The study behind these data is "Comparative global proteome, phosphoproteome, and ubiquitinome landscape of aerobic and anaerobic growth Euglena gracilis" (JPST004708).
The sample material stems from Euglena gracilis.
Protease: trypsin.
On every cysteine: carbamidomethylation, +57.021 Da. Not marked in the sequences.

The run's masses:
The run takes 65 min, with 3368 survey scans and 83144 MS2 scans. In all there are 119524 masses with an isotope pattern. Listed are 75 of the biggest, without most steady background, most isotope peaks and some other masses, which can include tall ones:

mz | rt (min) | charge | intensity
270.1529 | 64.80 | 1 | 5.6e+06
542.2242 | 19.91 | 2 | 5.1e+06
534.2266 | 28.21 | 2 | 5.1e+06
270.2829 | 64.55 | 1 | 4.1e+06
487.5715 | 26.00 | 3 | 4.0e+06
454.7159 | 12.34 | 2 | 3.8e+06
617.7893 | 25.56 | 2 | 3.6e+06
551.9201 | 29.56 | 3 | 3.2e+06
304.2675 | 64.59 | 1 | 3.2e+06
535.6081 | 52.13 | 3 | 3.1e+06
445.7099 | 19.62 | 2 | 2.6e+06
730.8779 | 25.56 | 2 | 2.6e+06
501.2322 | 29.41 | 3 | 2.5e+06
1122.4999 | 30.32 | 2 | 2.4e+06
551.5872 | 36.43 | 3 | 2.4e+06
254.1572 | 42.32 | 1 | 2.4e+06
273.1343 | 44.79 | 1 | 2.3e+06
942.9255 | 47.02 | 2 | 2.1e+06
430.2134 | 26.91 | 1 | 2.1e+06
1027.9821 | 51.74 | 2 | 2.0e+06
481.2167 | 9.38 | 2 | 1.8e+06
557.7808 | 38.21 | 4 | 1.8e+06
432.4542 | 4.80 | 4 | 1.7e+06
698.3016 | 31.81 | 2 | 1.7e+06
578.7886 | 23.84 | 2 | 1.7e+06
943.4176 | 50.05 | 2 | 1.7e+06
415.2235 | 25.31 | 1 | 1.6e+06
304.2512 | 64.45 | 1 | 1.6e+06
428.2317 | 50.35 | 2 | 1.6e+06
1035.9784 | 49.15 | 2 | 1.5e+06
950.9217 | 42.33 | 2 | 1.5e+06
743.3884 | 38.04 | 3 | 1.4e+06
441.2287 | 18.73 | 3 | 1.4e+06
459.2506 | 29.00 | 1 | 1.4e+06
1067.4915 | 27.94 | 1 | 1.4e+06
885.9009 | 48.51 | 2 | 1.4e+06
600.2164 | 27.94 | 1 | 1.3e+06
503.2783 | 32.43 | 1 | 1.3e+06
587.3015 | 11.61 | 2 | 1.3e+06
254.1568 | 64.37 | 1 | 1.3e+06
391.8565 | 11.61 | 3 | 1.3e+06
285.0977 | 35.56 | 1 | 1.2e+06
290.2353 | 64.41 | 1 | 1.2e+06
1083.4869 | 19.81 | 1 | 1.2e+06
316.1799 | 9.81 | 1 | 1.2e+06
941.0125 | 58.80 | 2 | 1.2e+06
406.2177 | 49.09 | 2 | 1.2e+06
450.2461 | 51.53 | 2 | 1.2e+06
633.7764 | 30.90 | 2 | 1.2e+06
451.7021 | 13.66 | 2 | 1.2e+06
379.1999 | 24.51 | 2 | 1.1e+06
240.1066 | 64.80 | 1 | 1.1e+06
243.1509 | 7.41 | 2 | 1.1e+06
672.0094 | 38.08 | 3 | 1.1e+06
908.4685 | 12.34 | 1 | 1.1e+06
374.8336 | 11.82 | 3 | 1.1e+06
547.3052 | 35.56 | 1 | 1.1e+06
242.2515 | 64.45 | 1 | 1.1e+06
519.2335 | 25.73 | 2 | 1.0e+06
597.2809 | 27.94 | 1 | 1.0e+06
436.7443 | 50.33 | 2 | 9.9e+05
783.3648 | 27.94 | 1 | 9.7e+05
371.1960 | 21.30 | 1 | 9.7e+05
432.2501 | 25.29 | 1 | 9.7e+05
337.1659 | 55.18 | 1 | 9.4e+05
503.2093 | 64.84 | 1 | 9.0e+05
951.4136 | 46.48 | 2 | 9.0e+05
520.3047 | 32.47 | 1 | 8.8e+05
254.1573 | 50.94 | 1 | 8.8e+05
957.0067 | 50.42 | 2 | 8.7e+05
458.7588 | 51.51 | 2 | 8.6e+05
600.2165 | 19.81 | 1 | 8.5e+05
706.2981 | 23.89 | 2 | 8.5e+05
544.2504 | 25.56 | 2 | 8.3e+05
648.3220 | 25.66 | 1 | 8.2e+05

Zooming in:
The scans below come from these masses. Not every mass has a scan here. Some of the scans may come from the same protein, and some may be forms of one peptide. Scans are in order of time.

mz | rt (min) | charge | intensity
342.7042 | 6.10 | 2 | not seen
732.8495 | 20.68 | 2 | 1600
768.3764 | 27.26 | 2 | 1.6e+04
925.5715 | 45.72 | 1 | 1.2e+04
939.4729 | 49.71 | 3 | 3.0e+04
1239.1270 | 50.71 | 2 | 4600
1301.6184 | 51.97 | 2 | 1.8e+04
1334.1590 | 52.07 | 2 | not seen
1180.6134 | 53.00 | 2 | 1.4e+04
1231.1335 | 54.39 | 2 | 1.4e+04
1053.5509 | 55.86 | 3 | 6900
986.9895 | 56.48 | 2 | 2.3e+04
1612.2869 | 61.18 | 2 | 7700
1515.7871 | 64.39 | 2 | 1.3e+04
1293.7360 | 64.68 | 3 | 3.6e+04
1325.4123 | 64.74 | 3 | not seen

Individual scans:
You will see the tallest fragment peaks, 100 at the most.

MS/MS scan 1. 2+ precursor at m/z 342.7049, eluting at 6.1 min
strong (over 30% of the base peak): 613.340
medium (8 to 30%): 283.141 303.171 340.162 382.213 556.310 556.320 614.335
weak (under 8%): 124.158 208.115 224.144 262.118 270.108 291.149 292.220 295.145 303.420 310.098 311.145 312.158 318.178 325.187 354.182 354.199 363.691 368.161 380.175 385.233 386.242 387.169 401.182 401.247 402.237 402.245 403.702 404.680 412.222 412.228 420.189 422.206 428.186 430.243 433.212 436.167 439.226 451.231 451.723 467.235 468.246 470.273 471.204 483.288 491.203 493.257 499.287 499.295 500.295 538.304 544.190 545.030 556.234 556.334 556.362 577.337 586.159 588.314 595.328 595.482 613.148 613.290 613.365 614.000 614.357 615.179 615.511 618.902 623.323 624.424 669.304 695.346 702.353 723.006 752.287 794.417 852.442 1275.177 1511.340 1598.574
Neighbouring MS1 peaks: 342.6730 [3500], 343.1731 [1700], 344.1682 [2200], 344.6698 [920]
Fragment ions:
y6+	556.334
y7+	613.365
b4+	283.141
b5+	382.213
b6+	439.226
b7+	538.304
y4-NH3+	385.233
Sequences that fit:
- AGGPVGVK, 0.90

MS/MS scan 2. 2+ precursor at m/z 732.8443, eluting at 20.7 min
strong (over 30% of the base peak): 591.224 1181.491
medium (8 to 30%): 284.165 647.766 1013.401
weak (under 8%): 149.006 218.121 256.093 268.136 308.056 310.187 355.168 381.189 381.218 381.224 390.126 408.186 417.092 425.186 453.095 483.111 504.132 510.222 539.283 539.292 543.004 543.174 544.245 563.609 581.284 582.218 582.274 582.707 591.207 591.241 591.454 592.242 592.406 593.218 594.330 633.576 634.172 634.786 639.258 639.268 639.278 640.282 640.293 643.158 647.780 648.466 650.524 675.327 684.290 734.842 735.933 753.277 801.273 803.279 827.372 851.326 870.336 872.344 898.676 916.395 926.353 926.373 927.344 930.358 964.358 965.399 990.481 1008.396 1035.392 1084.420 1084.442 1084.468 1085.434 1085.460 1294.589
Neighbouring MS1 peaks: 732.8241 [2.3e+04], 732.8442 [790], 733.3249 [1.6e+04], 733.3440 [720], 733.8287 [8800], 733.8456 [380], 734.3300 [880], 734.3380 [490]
Fragment ions:
y3+	381.218
y5+	639.278
y8+	926.373
y9+	1013.401
y10+	1084.442
y11+	1181.491
y11++	591.241
y12+	1294.589
y12++	647.780
b11+	1084.468
y7-H2O+	851.326
b11+ M+1	1085.460
Sequences that fit:
- VALPASGDDEEYAK, 0.99

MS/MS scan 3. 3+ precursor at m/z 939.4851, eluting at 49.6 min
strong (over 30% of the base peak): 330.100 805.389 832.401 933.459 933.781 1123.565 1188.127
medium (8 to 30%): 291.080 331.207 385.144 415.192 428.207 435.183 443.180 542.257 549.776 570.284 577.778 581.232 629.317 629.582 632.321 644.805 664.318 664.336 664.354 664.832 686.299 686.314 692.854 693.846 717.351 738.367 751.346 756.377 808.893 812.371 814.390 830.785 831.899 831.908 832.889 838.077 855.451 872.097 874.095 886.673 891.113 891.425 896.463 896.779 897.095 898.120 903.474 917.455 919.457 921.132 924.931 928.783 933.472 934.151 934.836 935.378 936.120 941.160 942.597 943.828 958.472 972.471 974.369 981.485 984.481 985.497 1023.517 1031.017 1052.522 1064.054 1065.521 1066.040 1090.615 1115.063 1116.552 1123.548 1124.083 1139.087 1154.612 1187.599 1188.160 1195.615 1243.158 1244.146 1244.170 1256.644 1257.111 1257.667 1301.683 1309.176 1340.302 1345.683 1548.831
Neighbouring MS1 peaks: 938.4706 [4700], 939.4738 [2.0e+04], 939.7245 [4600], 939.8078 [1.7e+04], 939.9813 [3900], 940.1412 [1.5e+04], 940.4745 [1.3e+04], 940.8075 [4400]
Fragment ions:
y7+	756.377
y8+	855.451
y9+	984.481
y11+	1154.612
y12+	1301.683
y21++	1123.565
y22++	1187.599
y23++	1244.146
y25+++	896.463
b12++	664.336
b13++	692.854
b15++	831.908
b18++	981.485
b19++	1031.017
b23++	1256.644
y7-H2O+	738.367
y21-NH3++	1115.063
b11-H2O+	1195.615
b18-H2O++	972.471
precursor-H2O+++	933.472
precursor-NH3+++	933.781
b12++ M+1	664.832
b15++ M+1	832.401
b15++ M+2	832.889
y9+ M+1	985.497
y21++ M+1	1124.083
Sequences that fit:
- EAEIKNGRLAMNGMFGLEVQSHVTGK, 0.90

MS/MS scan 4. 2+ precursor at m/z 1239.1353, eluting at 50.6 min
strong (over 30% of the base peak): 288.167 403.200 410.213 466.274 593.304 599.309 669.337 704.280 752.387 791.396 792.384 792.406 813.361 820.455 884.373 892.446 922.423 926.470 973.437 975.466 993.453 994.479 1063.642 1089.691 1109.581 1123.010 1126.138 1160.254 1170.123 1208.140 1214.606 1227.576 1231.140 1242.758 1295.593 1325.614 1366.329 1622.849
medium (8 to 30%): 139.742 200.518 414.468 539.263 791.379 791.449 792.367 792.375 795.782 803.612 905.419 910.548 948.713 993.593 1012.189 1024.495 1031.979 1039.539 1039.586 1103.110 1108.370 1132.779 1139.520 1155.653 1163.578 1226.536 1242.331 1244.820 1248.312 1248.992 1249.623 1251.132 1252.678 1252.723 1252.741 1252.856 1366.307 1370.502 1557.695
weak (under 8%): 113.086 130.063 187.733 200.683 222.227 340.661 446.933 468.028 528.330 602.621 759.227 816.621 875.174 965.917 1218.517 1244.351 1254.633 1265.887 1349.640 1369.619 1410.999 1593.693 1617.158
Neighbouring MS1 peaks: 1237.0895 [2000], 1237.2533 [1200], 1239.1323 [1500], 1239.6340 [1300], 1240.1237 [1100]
Fragment ions:
y6+	791.396
y7+	905.419
y9+	1139.520
y10+	1226.536
y11+	1325.614
y20++	1109.581
b7+	669.337
b9+	813.361
b10+	926.470
b11+	1039.539
y8-NH3+	975.466
b17-CH4SO+	1622.849
Sequences that fit:
- AGMPALQGSILLVSM(ox)SNPQYDIR, 0.90

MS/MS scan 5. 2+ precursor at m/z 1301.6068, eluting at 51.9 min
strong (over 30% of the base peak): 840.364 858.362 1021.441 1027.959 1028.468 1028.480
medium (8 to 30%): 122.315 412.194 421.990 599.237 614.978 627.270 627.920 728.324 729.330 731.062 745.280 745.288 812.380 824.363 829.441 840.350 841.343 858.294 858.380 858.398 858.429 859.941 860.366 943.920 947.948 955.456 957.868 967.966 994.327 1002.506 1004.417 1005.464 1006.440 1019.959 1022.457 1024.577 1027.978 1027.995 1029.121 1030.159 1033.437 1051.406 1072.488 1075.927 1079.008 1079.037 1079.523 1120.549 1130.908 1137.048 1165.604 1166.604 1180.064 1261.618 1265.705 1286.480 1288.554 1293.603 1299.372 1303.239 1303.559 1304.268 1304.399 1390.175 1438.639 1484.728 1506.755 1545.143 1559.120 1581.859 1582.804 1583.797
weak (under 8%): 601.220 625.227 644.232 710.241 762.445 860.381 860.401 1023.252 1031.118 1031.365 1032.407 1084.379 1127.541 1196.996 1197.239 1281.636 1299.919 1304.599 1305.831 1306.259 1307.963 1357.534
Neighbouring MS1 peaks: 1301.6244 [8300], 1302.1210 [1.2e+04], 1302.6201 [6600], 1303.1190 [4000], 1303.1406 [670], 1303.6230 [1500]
Fragment ions:
y6+	728.324
y8+	955.456
y10+	1165.604
y13+	1484.728
y19++	1079.037
y21++	1180.064
b6+	644.232
b7+	745.288
b8+	858.380
b9+	1021.441
y20-H2O++	1127.541
b8-H2O+	840.364
b8-NH3+	841.343
b9-NH3+	1004.417
b12-H2O+	1304.599
b9+ M+1	1022.457
y19++ M+1	1079.523
y10+ M+1	1166.604
Sequences that fit:
- ENSDPTTIYPGFDPLNLTTDYTK, 0.90

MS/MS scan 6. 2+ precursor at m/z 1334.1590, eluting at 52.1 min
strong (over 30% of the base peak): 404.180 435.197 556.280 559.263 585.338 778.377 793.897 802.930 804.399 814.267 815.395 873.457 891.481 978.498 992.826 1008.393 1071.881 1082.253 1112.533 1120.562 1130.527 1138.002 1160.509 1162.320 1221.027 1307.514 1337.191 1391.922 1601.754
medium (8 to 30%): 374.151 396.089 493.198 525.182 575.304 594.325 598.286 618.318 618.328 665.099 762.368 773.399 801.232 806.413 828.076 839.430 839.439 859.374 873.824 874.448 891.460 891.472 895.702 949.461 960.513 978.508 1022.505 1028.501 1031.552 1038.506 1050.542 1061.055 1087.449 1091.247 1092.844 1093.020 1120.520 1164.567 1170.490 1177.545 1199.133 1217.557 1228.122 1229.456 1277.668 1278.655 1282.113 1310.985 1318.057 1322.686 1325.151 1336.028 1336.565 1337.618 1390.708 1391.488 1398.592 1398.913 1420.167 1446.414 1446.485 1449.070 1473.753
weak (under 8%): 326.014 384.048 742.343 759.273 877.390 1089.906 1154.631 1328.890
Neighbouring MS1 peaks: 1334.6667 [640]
Fragment ions:
y5+	618.328
y6+	804.399
y7+	891.460
y10+	1120.520
y11+	1177.545
y13+	1390.708
y20++	1038.506
b7+	778.377
b8+	891.481
b9+	978.508
b11+	1164.567
b12+	1277.668
y7-NH3+	874.448
y11-NH3+	1160.509
y15-NH3+	1601.754
b8-H2O+	873.457
b9-H2O+	960.513
b10-H2O+	1031.552
b14-NH3+	1473.753
precursor-H2O++	1325.151
b12+ M+1	1278.655
Sequences that fit:
- LTYTLDAISADLNVGGDGSWTIQEK, 0.90

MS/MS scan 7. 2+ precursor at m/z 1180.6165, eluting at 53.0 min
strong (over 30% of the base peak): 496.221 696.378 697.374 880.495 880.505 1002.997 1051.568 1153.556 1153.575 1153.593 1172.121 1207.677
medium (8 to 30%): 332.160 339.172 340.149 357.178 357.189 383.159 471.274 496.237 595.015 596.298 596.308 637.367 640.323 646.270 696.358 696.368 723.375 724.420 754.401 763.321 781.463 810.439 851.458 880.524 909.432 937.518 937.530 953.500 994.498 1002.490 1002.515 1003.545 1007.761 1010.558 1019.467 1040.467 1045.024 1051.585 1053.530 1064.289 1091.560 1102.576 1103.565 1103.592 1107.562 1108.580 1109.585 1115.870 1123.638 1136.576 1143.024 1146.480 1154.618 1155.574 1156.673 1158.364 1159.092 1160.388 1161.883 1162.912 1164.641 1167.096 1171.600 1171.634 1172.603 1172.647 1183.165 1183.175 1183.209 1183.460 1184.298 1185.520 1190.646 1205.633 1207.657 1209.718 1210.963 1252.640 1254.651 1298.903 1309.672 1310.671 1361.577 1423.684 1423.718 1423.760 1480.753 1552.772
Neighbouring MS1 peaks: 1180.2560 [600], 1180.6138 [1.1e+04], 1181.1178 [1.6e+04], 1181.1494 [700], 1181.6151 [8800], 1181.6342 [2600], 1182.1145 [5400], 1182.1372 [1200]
Fragment ions:
y3+	496.237
y6+	723.375
y8+	909.432
y10+	1153.575
y11+	1252.640
y12+	1309.672
y13+	1423.684
y14+	1480.753
y19++	1002.515
y21++	1102.576
b7+	696.378
b9+	880.505
b10+	937.530
b11+	1051.585
b12+	1108.580
b13+	1207.677
y10-NH3+	1136.576
y17-H2O++	880.495
b12-NH3+	1091.560
b13-NH3+	1190.646
precursor-H2O++	1171.600
precursor-NH3++	1172.121
internal EGAV	357.178
internal AVW	357.189
y12+ M+1	1310.671
Sequences that fit:
- GVVTPELLAGNGVPFGEGAVWYK, 0.99

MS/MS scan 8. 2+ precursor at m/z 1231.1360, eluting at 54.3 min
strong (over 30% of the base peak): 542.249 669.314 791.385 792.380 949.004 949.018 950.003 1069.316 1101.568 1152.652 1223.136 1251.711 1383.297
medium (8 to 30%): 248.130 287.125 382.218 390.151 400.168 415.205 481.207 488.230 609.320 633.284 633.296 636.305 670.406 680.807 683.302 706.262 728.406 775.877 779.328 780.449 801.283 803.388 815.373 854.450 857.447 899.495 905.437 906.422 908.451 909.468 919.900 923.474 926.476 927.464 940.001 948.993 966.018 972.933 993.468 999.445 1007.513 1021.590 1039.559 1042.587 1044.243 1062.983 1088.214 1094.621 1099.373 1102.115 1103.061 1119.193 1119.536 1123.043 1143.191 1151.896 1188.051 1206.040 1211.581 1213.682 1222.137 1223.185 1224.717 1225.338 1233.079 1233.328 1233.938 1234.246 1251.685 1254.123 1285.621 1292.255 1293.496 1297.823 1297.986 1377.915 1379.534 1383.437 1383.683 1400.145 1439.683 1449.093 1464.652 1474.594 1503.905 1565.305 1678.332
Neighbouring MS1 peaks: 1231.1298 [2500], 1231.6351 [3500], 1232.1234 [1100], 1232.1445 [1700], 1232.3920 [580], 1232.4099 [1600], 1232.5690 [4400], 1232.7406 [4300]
Against scan 4, this peptide measures about 16.00 Da lighter. The peaks in common include scan 4's b10+, b11+, y6+ and y7+. Shifted by that mass, divided by the ion's charge: that scan's y20++ to 1101.568.
Fragment ions:
y6+	791.385
y7+	905.437
y20++	1101.568
b7+	669.314
b10+	926.476
b11+	1039.559
b12+	1152.652
b13+	1251.711
b10-H2O+	908.451
b10-NH3+	909.468
precursor-H2O++	1222.137
Sequences that fit:
- AGMPALQGSILLVSMSNPQYDIR, 0.90

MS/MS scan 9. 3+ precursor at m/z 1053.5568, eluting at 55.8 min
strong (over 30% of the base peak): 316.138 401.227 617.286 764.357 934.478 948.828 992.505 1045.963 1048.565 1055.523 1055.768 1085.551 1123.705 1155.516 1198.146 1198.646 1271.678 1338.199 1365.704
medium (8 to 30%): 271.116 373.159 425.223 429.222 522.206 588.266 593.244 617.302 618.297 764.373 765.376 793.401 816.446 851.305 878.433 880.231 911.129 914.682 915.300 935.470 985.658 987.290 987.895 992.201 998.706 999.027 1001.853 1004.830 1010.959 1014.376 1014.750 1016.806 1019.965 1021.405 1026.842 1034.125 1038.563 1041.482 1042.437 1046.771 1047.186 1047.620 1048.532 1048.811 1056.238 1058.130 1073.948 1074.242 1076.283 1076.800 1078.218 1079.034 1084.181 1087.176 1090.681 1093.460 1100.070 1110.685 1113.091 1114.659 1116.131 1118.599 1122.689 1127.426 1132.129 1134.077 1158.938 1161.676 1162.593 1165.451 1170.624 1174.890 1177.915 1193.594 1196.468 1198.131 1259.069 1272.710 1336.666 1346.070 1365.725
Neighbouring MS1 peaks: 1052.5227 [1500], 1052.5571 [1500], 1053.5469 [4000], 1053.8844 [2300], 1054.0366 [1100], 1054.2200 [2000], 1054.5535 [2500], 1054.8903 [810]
Fragment ions:
y10+	1161.676
y18++	999.027
y19++	1048.565
y20++	1113.091
y22++	1198.146
y23++	1271.678
y25++	1365.704
b6+	617.302
b7+	764.373
b9+	934.478
b11+	1162.593
b9+ M+1	935.470
y22++ M+1	1198.646
Sequences that fit:
- LAMIGMFGLEVQNHVTAQGPVANLIEHLR, 0.90

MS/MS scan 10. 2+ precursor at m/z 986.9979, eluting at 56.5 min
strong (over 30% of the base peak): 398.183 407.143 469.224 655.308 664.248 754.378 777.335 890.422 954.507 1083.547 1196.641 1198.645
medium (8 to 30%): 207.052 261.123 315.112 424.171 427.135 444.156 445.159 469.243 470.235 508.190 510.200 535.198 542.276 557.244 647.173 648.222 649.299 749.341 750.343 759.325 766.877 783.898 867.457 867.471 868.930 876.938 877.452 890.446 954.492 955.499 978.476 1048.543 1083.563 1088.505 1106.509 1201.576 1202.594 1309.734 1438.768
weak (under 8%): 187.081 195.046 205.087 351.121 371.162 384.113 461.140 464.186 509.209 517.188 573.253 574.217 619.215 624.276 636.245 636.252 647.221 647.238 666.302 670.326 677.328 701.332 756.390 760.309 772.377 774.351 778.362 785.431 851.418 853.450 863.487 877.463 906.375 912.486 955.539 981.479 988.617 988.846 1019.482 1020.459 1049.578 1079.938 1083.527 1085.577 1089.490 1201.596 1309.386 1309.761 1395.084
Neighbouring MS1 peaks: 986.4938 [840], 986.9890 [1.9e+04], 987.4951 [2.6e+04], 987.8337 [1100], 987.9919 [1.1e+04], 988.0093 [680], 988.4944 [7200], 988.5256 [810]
Fragment ions:
y4+	469.243
y5+	655.308
y6+	754.378
y7+	867.471
y8+	954.507
y9+	1083.563
y9++	542.276
y10+	1196.641
y11+	1309.734
y12+	1438.768
y13++	783.898
y14++	876.938
b5+	664.248
b6+	777.335
b7+	890.446
b8+	1019.482
b9+	1106.509
b5-NH3+	647.238
b6-H2O+	759.325
b6-NH3+	760.309
b9-H2O+	1088.505
b9-NH3+	1089.490
b10-H2O+	1201.596
b10-NH3+	1202.594
a6+	749.341
precursor-NH3++	978.476
y14++ M+1	877.452
y8+ M+1	955.499
Sequences that fit:
- GYWQELIESIVWAHNK, 0.99

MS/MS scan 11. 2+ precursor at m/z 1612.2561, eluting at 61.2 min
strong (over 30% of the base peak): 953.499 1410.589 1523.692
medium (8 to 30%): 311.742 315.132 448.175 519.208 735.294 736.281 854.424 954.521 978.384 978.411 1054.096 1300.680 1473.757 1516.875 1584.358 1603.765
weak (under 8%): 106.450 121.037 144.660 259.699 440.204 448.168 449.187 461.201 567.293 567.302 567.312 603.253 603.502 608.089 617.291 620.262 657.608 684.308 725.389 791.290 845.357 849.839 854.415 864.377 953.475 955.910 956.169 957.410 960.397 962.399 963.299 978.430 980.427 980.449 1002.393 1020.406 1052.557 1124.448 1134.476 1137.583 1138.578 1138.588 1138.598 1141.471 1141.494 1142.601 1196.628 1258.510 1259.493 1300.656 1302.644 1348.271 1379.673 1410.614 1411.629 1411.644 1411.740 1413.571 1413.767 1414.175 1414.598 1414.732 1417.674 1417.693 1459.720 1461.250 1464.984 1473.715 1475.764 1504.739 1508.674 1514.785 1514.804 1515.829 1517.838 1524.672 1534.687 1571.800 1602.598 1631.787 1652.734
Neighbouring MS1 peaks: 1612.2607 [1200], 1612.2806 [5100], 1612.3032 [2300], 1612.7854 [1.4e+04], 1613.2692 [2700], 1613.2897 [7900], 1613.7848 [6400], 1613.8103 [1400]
Fragment ions:
y8+	735.294
y10+	978.411
y11+	1141.471
y14+	1410.589
y15+	1523.692
y16+	1652.734
b5+	567.312
b7+	725.389
b8+	854.424
b9+	953.499
b11+	1137.583
b12+	1300.656
b13+	1413.767
b14+	1514.785
b15+	1571.800
y10-H2O+	960.397
precursor-NH3++	1603.765
b11+ M+1	1138.588
y15+ M+1	1524.672
Sequences that fit:
- WLGPLTGEVPSYLTGELPGDYGWDTAGLGSD, 0.90

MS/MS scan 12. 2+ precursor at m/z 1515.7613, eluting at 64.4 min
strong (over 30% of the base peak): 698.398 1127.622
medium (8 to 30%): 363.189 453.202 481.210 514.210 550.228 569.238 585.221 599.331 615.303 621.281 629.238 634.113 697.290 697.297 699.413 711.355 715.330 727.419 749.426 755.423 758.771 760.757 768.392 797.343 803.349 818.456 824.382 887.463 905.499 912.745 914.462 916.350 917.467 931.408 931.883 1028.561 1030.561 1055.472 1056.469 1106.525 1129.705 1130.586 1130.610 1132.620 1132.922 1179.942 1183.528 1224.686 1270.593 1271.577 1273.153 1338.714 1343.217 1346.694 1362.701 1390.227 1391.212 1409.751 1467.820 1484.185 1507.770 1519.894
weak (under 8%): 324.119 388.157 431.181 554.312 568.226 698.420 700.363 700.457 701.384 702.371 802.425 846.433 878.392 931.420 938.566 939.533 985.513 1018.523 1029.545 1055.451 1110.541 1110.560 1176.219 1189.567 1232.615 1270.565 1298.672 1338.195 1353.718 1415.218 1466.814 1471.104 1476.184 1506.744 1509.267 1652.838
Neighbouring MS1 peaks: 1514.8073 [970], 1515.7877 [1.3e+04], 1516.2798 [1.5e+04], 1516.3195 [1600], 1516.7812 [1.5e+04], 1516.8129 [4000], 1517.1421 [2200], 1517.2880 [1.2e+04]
Fragment ions:
y6+	715.330
y9+	1055.472
y10+	1183.528
y11+	1270.565
b7+	698.420
b8+	755.423
b10+	1028.561
b11+	1127.622
b12+	1224.686
b13+	1353.718
b14+	1466.814
y6-H2O+	697.297
precursor-H2O++	1506.744
y9+ M+1	1056.469
y11+ M+1	1271.577
Sequences that fit:
- LAMLGIVGCIVPELFFSQGPWFDLSSF, 0.90

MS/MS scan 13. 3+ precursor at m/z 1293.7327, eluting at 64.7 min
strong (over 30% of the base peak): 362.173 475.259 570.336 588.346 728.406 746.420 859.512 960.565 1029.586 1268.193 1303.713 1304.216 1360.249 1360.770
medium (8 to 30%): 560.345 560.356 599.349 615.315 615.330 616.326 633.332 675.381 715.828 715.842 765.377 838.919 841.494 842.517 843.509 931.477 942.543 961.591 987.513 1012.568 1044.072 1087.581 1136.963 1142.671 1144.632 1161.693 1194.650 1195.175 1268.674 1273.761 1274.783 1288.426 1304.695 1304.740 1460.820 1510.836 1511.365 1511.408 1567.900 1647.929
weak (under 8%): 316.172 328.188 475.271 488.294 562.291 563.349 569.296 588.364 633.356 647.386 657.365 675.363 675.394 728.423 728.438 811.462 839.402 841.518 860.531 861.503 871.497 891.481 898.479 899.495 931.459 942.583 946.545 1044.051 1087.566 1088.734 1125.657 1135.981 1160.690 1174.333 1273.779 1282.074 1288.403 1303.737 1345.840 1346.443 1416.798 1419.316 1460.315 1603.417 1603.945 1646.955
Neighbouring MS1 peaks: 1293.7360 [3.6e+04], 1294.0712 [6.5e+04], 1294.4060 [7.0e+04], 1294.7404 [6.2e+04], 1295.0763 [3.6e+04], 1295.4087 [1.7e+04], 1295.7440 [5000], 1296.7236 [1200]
Fragment ions:
y6++	316.172
y12++	715.842
y13++	765.377
y14++	838.919
y17++	987.513
y18++	1044.072
y19++	1087.581
y21++	1194.650
y22++	1268.193
y23++	1303.713
y24++	1360.249
y25++	1416.798
y26++	1460.315
y27++	1510.836
b4+	475.271
b5+	588.364
b6+	675.394
b7+	746.420
b8+	859.512
b9+	960.565
b11+	1160.690
b12+	1273.779
b6-H2O+	657.365
b7-H2O+	728.438
b8-H2O+	841.518
b9-H2O+	942.583
b10-H2O+	1029.586
b11-H2O+	1142.671
b11+ M+1	1161.693
y22++ M+1	1268.674
y23++ M+1	1304.216
y24++ M+1	1360.770
y26++ M+1	1460.820
Sequences that fit:
- TLFLISAITSLLAFTLSLIAIFVPWSWKDTAVGQR, 0.99

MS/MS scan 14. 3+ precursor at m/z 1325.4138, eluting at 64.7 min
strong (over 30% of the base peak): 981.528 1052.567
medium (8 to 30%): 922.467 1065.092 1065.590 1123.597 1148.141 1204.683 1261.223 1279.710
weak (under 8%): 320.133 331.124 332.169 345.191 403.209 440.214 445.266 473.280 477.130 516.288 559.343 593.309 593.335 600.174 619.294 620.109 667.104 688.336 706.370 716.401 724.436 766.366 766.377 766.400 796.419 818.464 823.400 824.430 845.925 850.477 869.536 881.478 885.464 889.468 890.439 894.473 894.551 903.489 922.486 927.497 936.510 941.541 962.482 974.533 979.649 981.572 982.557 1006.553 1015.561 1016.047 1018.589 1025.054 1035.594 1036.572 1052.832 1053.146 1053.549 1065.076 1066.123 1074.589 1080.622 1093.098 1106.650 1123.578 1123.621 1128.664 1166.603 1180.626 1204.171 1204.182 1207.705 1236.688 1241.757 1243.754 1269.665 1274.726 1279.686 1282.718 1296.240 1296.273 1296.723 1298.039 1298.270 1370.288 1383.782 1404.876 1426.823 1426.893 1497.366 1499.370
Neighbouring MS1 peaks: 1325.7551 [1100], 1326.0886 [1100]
Fragment ions:
y6+	688.336
y9+	981.528
y10+	1052.567
y11+	1123.621
y12+	1236.688
y13+	1383.782
b6+	766.400
b7+	823.400
b8+	922.486
b9+	1035.594
b10+	1166.603
b11+	1279.686
a8+	894.473
Sequences that fit:
- LYVGWFGVLMIPTLLTAATVFIIAFIAAPPVDIDGIR, 0.90

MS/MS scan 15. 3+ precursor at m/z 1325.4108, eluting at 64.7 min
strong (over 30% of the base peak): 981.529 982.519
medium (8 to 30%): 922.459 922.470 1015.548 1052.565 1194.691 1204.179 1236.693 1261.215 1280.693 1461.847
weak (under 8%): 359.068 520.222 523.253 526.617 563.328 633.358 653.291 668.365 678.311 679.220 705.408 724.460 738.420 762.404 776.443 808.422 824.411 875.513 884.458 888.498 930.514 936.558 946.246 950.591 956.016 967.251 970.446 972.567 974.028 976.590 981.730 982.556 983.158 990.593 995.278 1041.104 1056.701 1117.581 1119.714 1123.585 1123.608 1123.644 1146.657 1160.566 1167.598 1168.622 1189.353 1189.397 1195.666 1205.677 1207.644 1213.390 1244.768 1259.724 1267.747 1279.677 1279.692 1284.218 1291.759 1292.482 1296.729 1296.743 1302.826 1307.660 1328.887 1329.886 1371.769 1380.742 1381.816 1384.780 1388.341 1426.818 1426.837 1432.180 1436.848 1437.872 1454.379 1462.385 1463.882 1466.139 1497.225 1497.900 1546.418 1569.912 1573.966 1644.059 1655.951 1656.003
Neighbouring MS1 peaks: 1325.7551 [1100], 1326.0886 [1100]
The same precursor as scan 14 and at about the same time. Shared peaks include that scan's b8+, b11+, y9+, y10+, y11+ and y12+.
Fragment ions:
y8+	884.458
y9+	981.529
y10+	1052.565
y11+	1123.608
y12+	1236.693
b8+	922.470
b11+	1279.692
y20-H2O++	1041.104
y28-NH3++	1461.847
y9+ M+1	982.519
Sequences that fit:
- LYVGWFGVLMIPTLLTAATVFIIAFIAAPPVDIDGIR, 0.60

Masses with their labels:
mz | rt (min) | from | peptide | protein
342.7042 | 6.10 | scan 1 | AGGPVGVK | b-IP39
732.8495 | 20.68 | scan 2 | VALPASGDDEEYAK | PSBO
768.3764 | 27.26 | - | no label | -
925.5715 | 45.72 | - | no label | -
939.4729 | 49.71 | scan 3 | EAEIKNGRLAMNGMFGLEVQSHVTGK | Light-harvesting complex I LH38 proteins (P08976)
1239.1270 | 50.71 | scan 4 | AGMPALQGSILLVSM(ox)SNPQYDIR | PTBP-E
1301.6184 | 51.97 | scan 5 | ENSDPTTIYPGFDPLNLTTDYTK | Chloroplast light-harvesting complex I protein Lhca1 (A4QPI5)
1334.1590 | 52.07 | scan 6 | LTYTLDAISADLNVGGDGSWTIQEK | PSBO
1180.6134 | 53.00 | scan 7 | GVVTPELLAGNGVPFGEGAVWYK | LHCPII
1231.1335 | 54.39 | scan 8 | AGMPALQGSILLVSMSNPQYDIR | PTBP-E
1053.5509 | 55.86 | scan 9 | LAMIGMFGLEVQNHVTAQGPVANLIEHLR | Lhca5
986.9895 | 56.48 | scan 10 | GYWQELIESIVWAHNK | psaA
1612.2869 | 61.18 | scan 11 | WLGPLTGEVPSYLTGELPGDYGWDTAGLGSD | LHCPII
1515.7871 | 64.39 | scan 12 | LAMLGIVGCIVPELFFSQGPWFDLSSF | Chloroplast light-harvesting complex I protein Lhca1 (A4QPI5)
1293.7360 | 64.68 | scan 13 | TLFLISAITSLLAFTLSLIAIFVPWSWKDTAVGQR | b-IP39
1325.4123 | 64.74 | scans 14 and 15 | LYVGWFGVLMIPTLLTAATVFIIAFIAAPPVDIDGIR | psbA

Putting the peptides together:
- Scans 1 and 13: 2 peptides of Beta-type IP39 (b-IP39, Q65Z38, Euglena gracilis). These scans cover residues 2-9 and 14-48 of its 264 residues.
- Scans 2 and 6: 2 peptides of Oxygen-evolving enhancer protein 1, chloroplastic (PSBO, P46483, Euglena gracilis). These scans cover residues 172-196 and 262-275 of its 338 residues.
- Scans 5 and 12: 2 peptides of Chloroplast light-harvesting complex I protein Lhca1 (A4QPI5, Euglena gracilis). These scans cover residues 205-231 and 448-470 of its 1081 residues.
- Scans 7 and 11: 2 peptides of Light harvesting chlorophyll a /b binding protein of PSII (LHCPII, Q39725, Euglena gracilis). These scans cover residues 142-172 and 196-218 of its 1055 residues.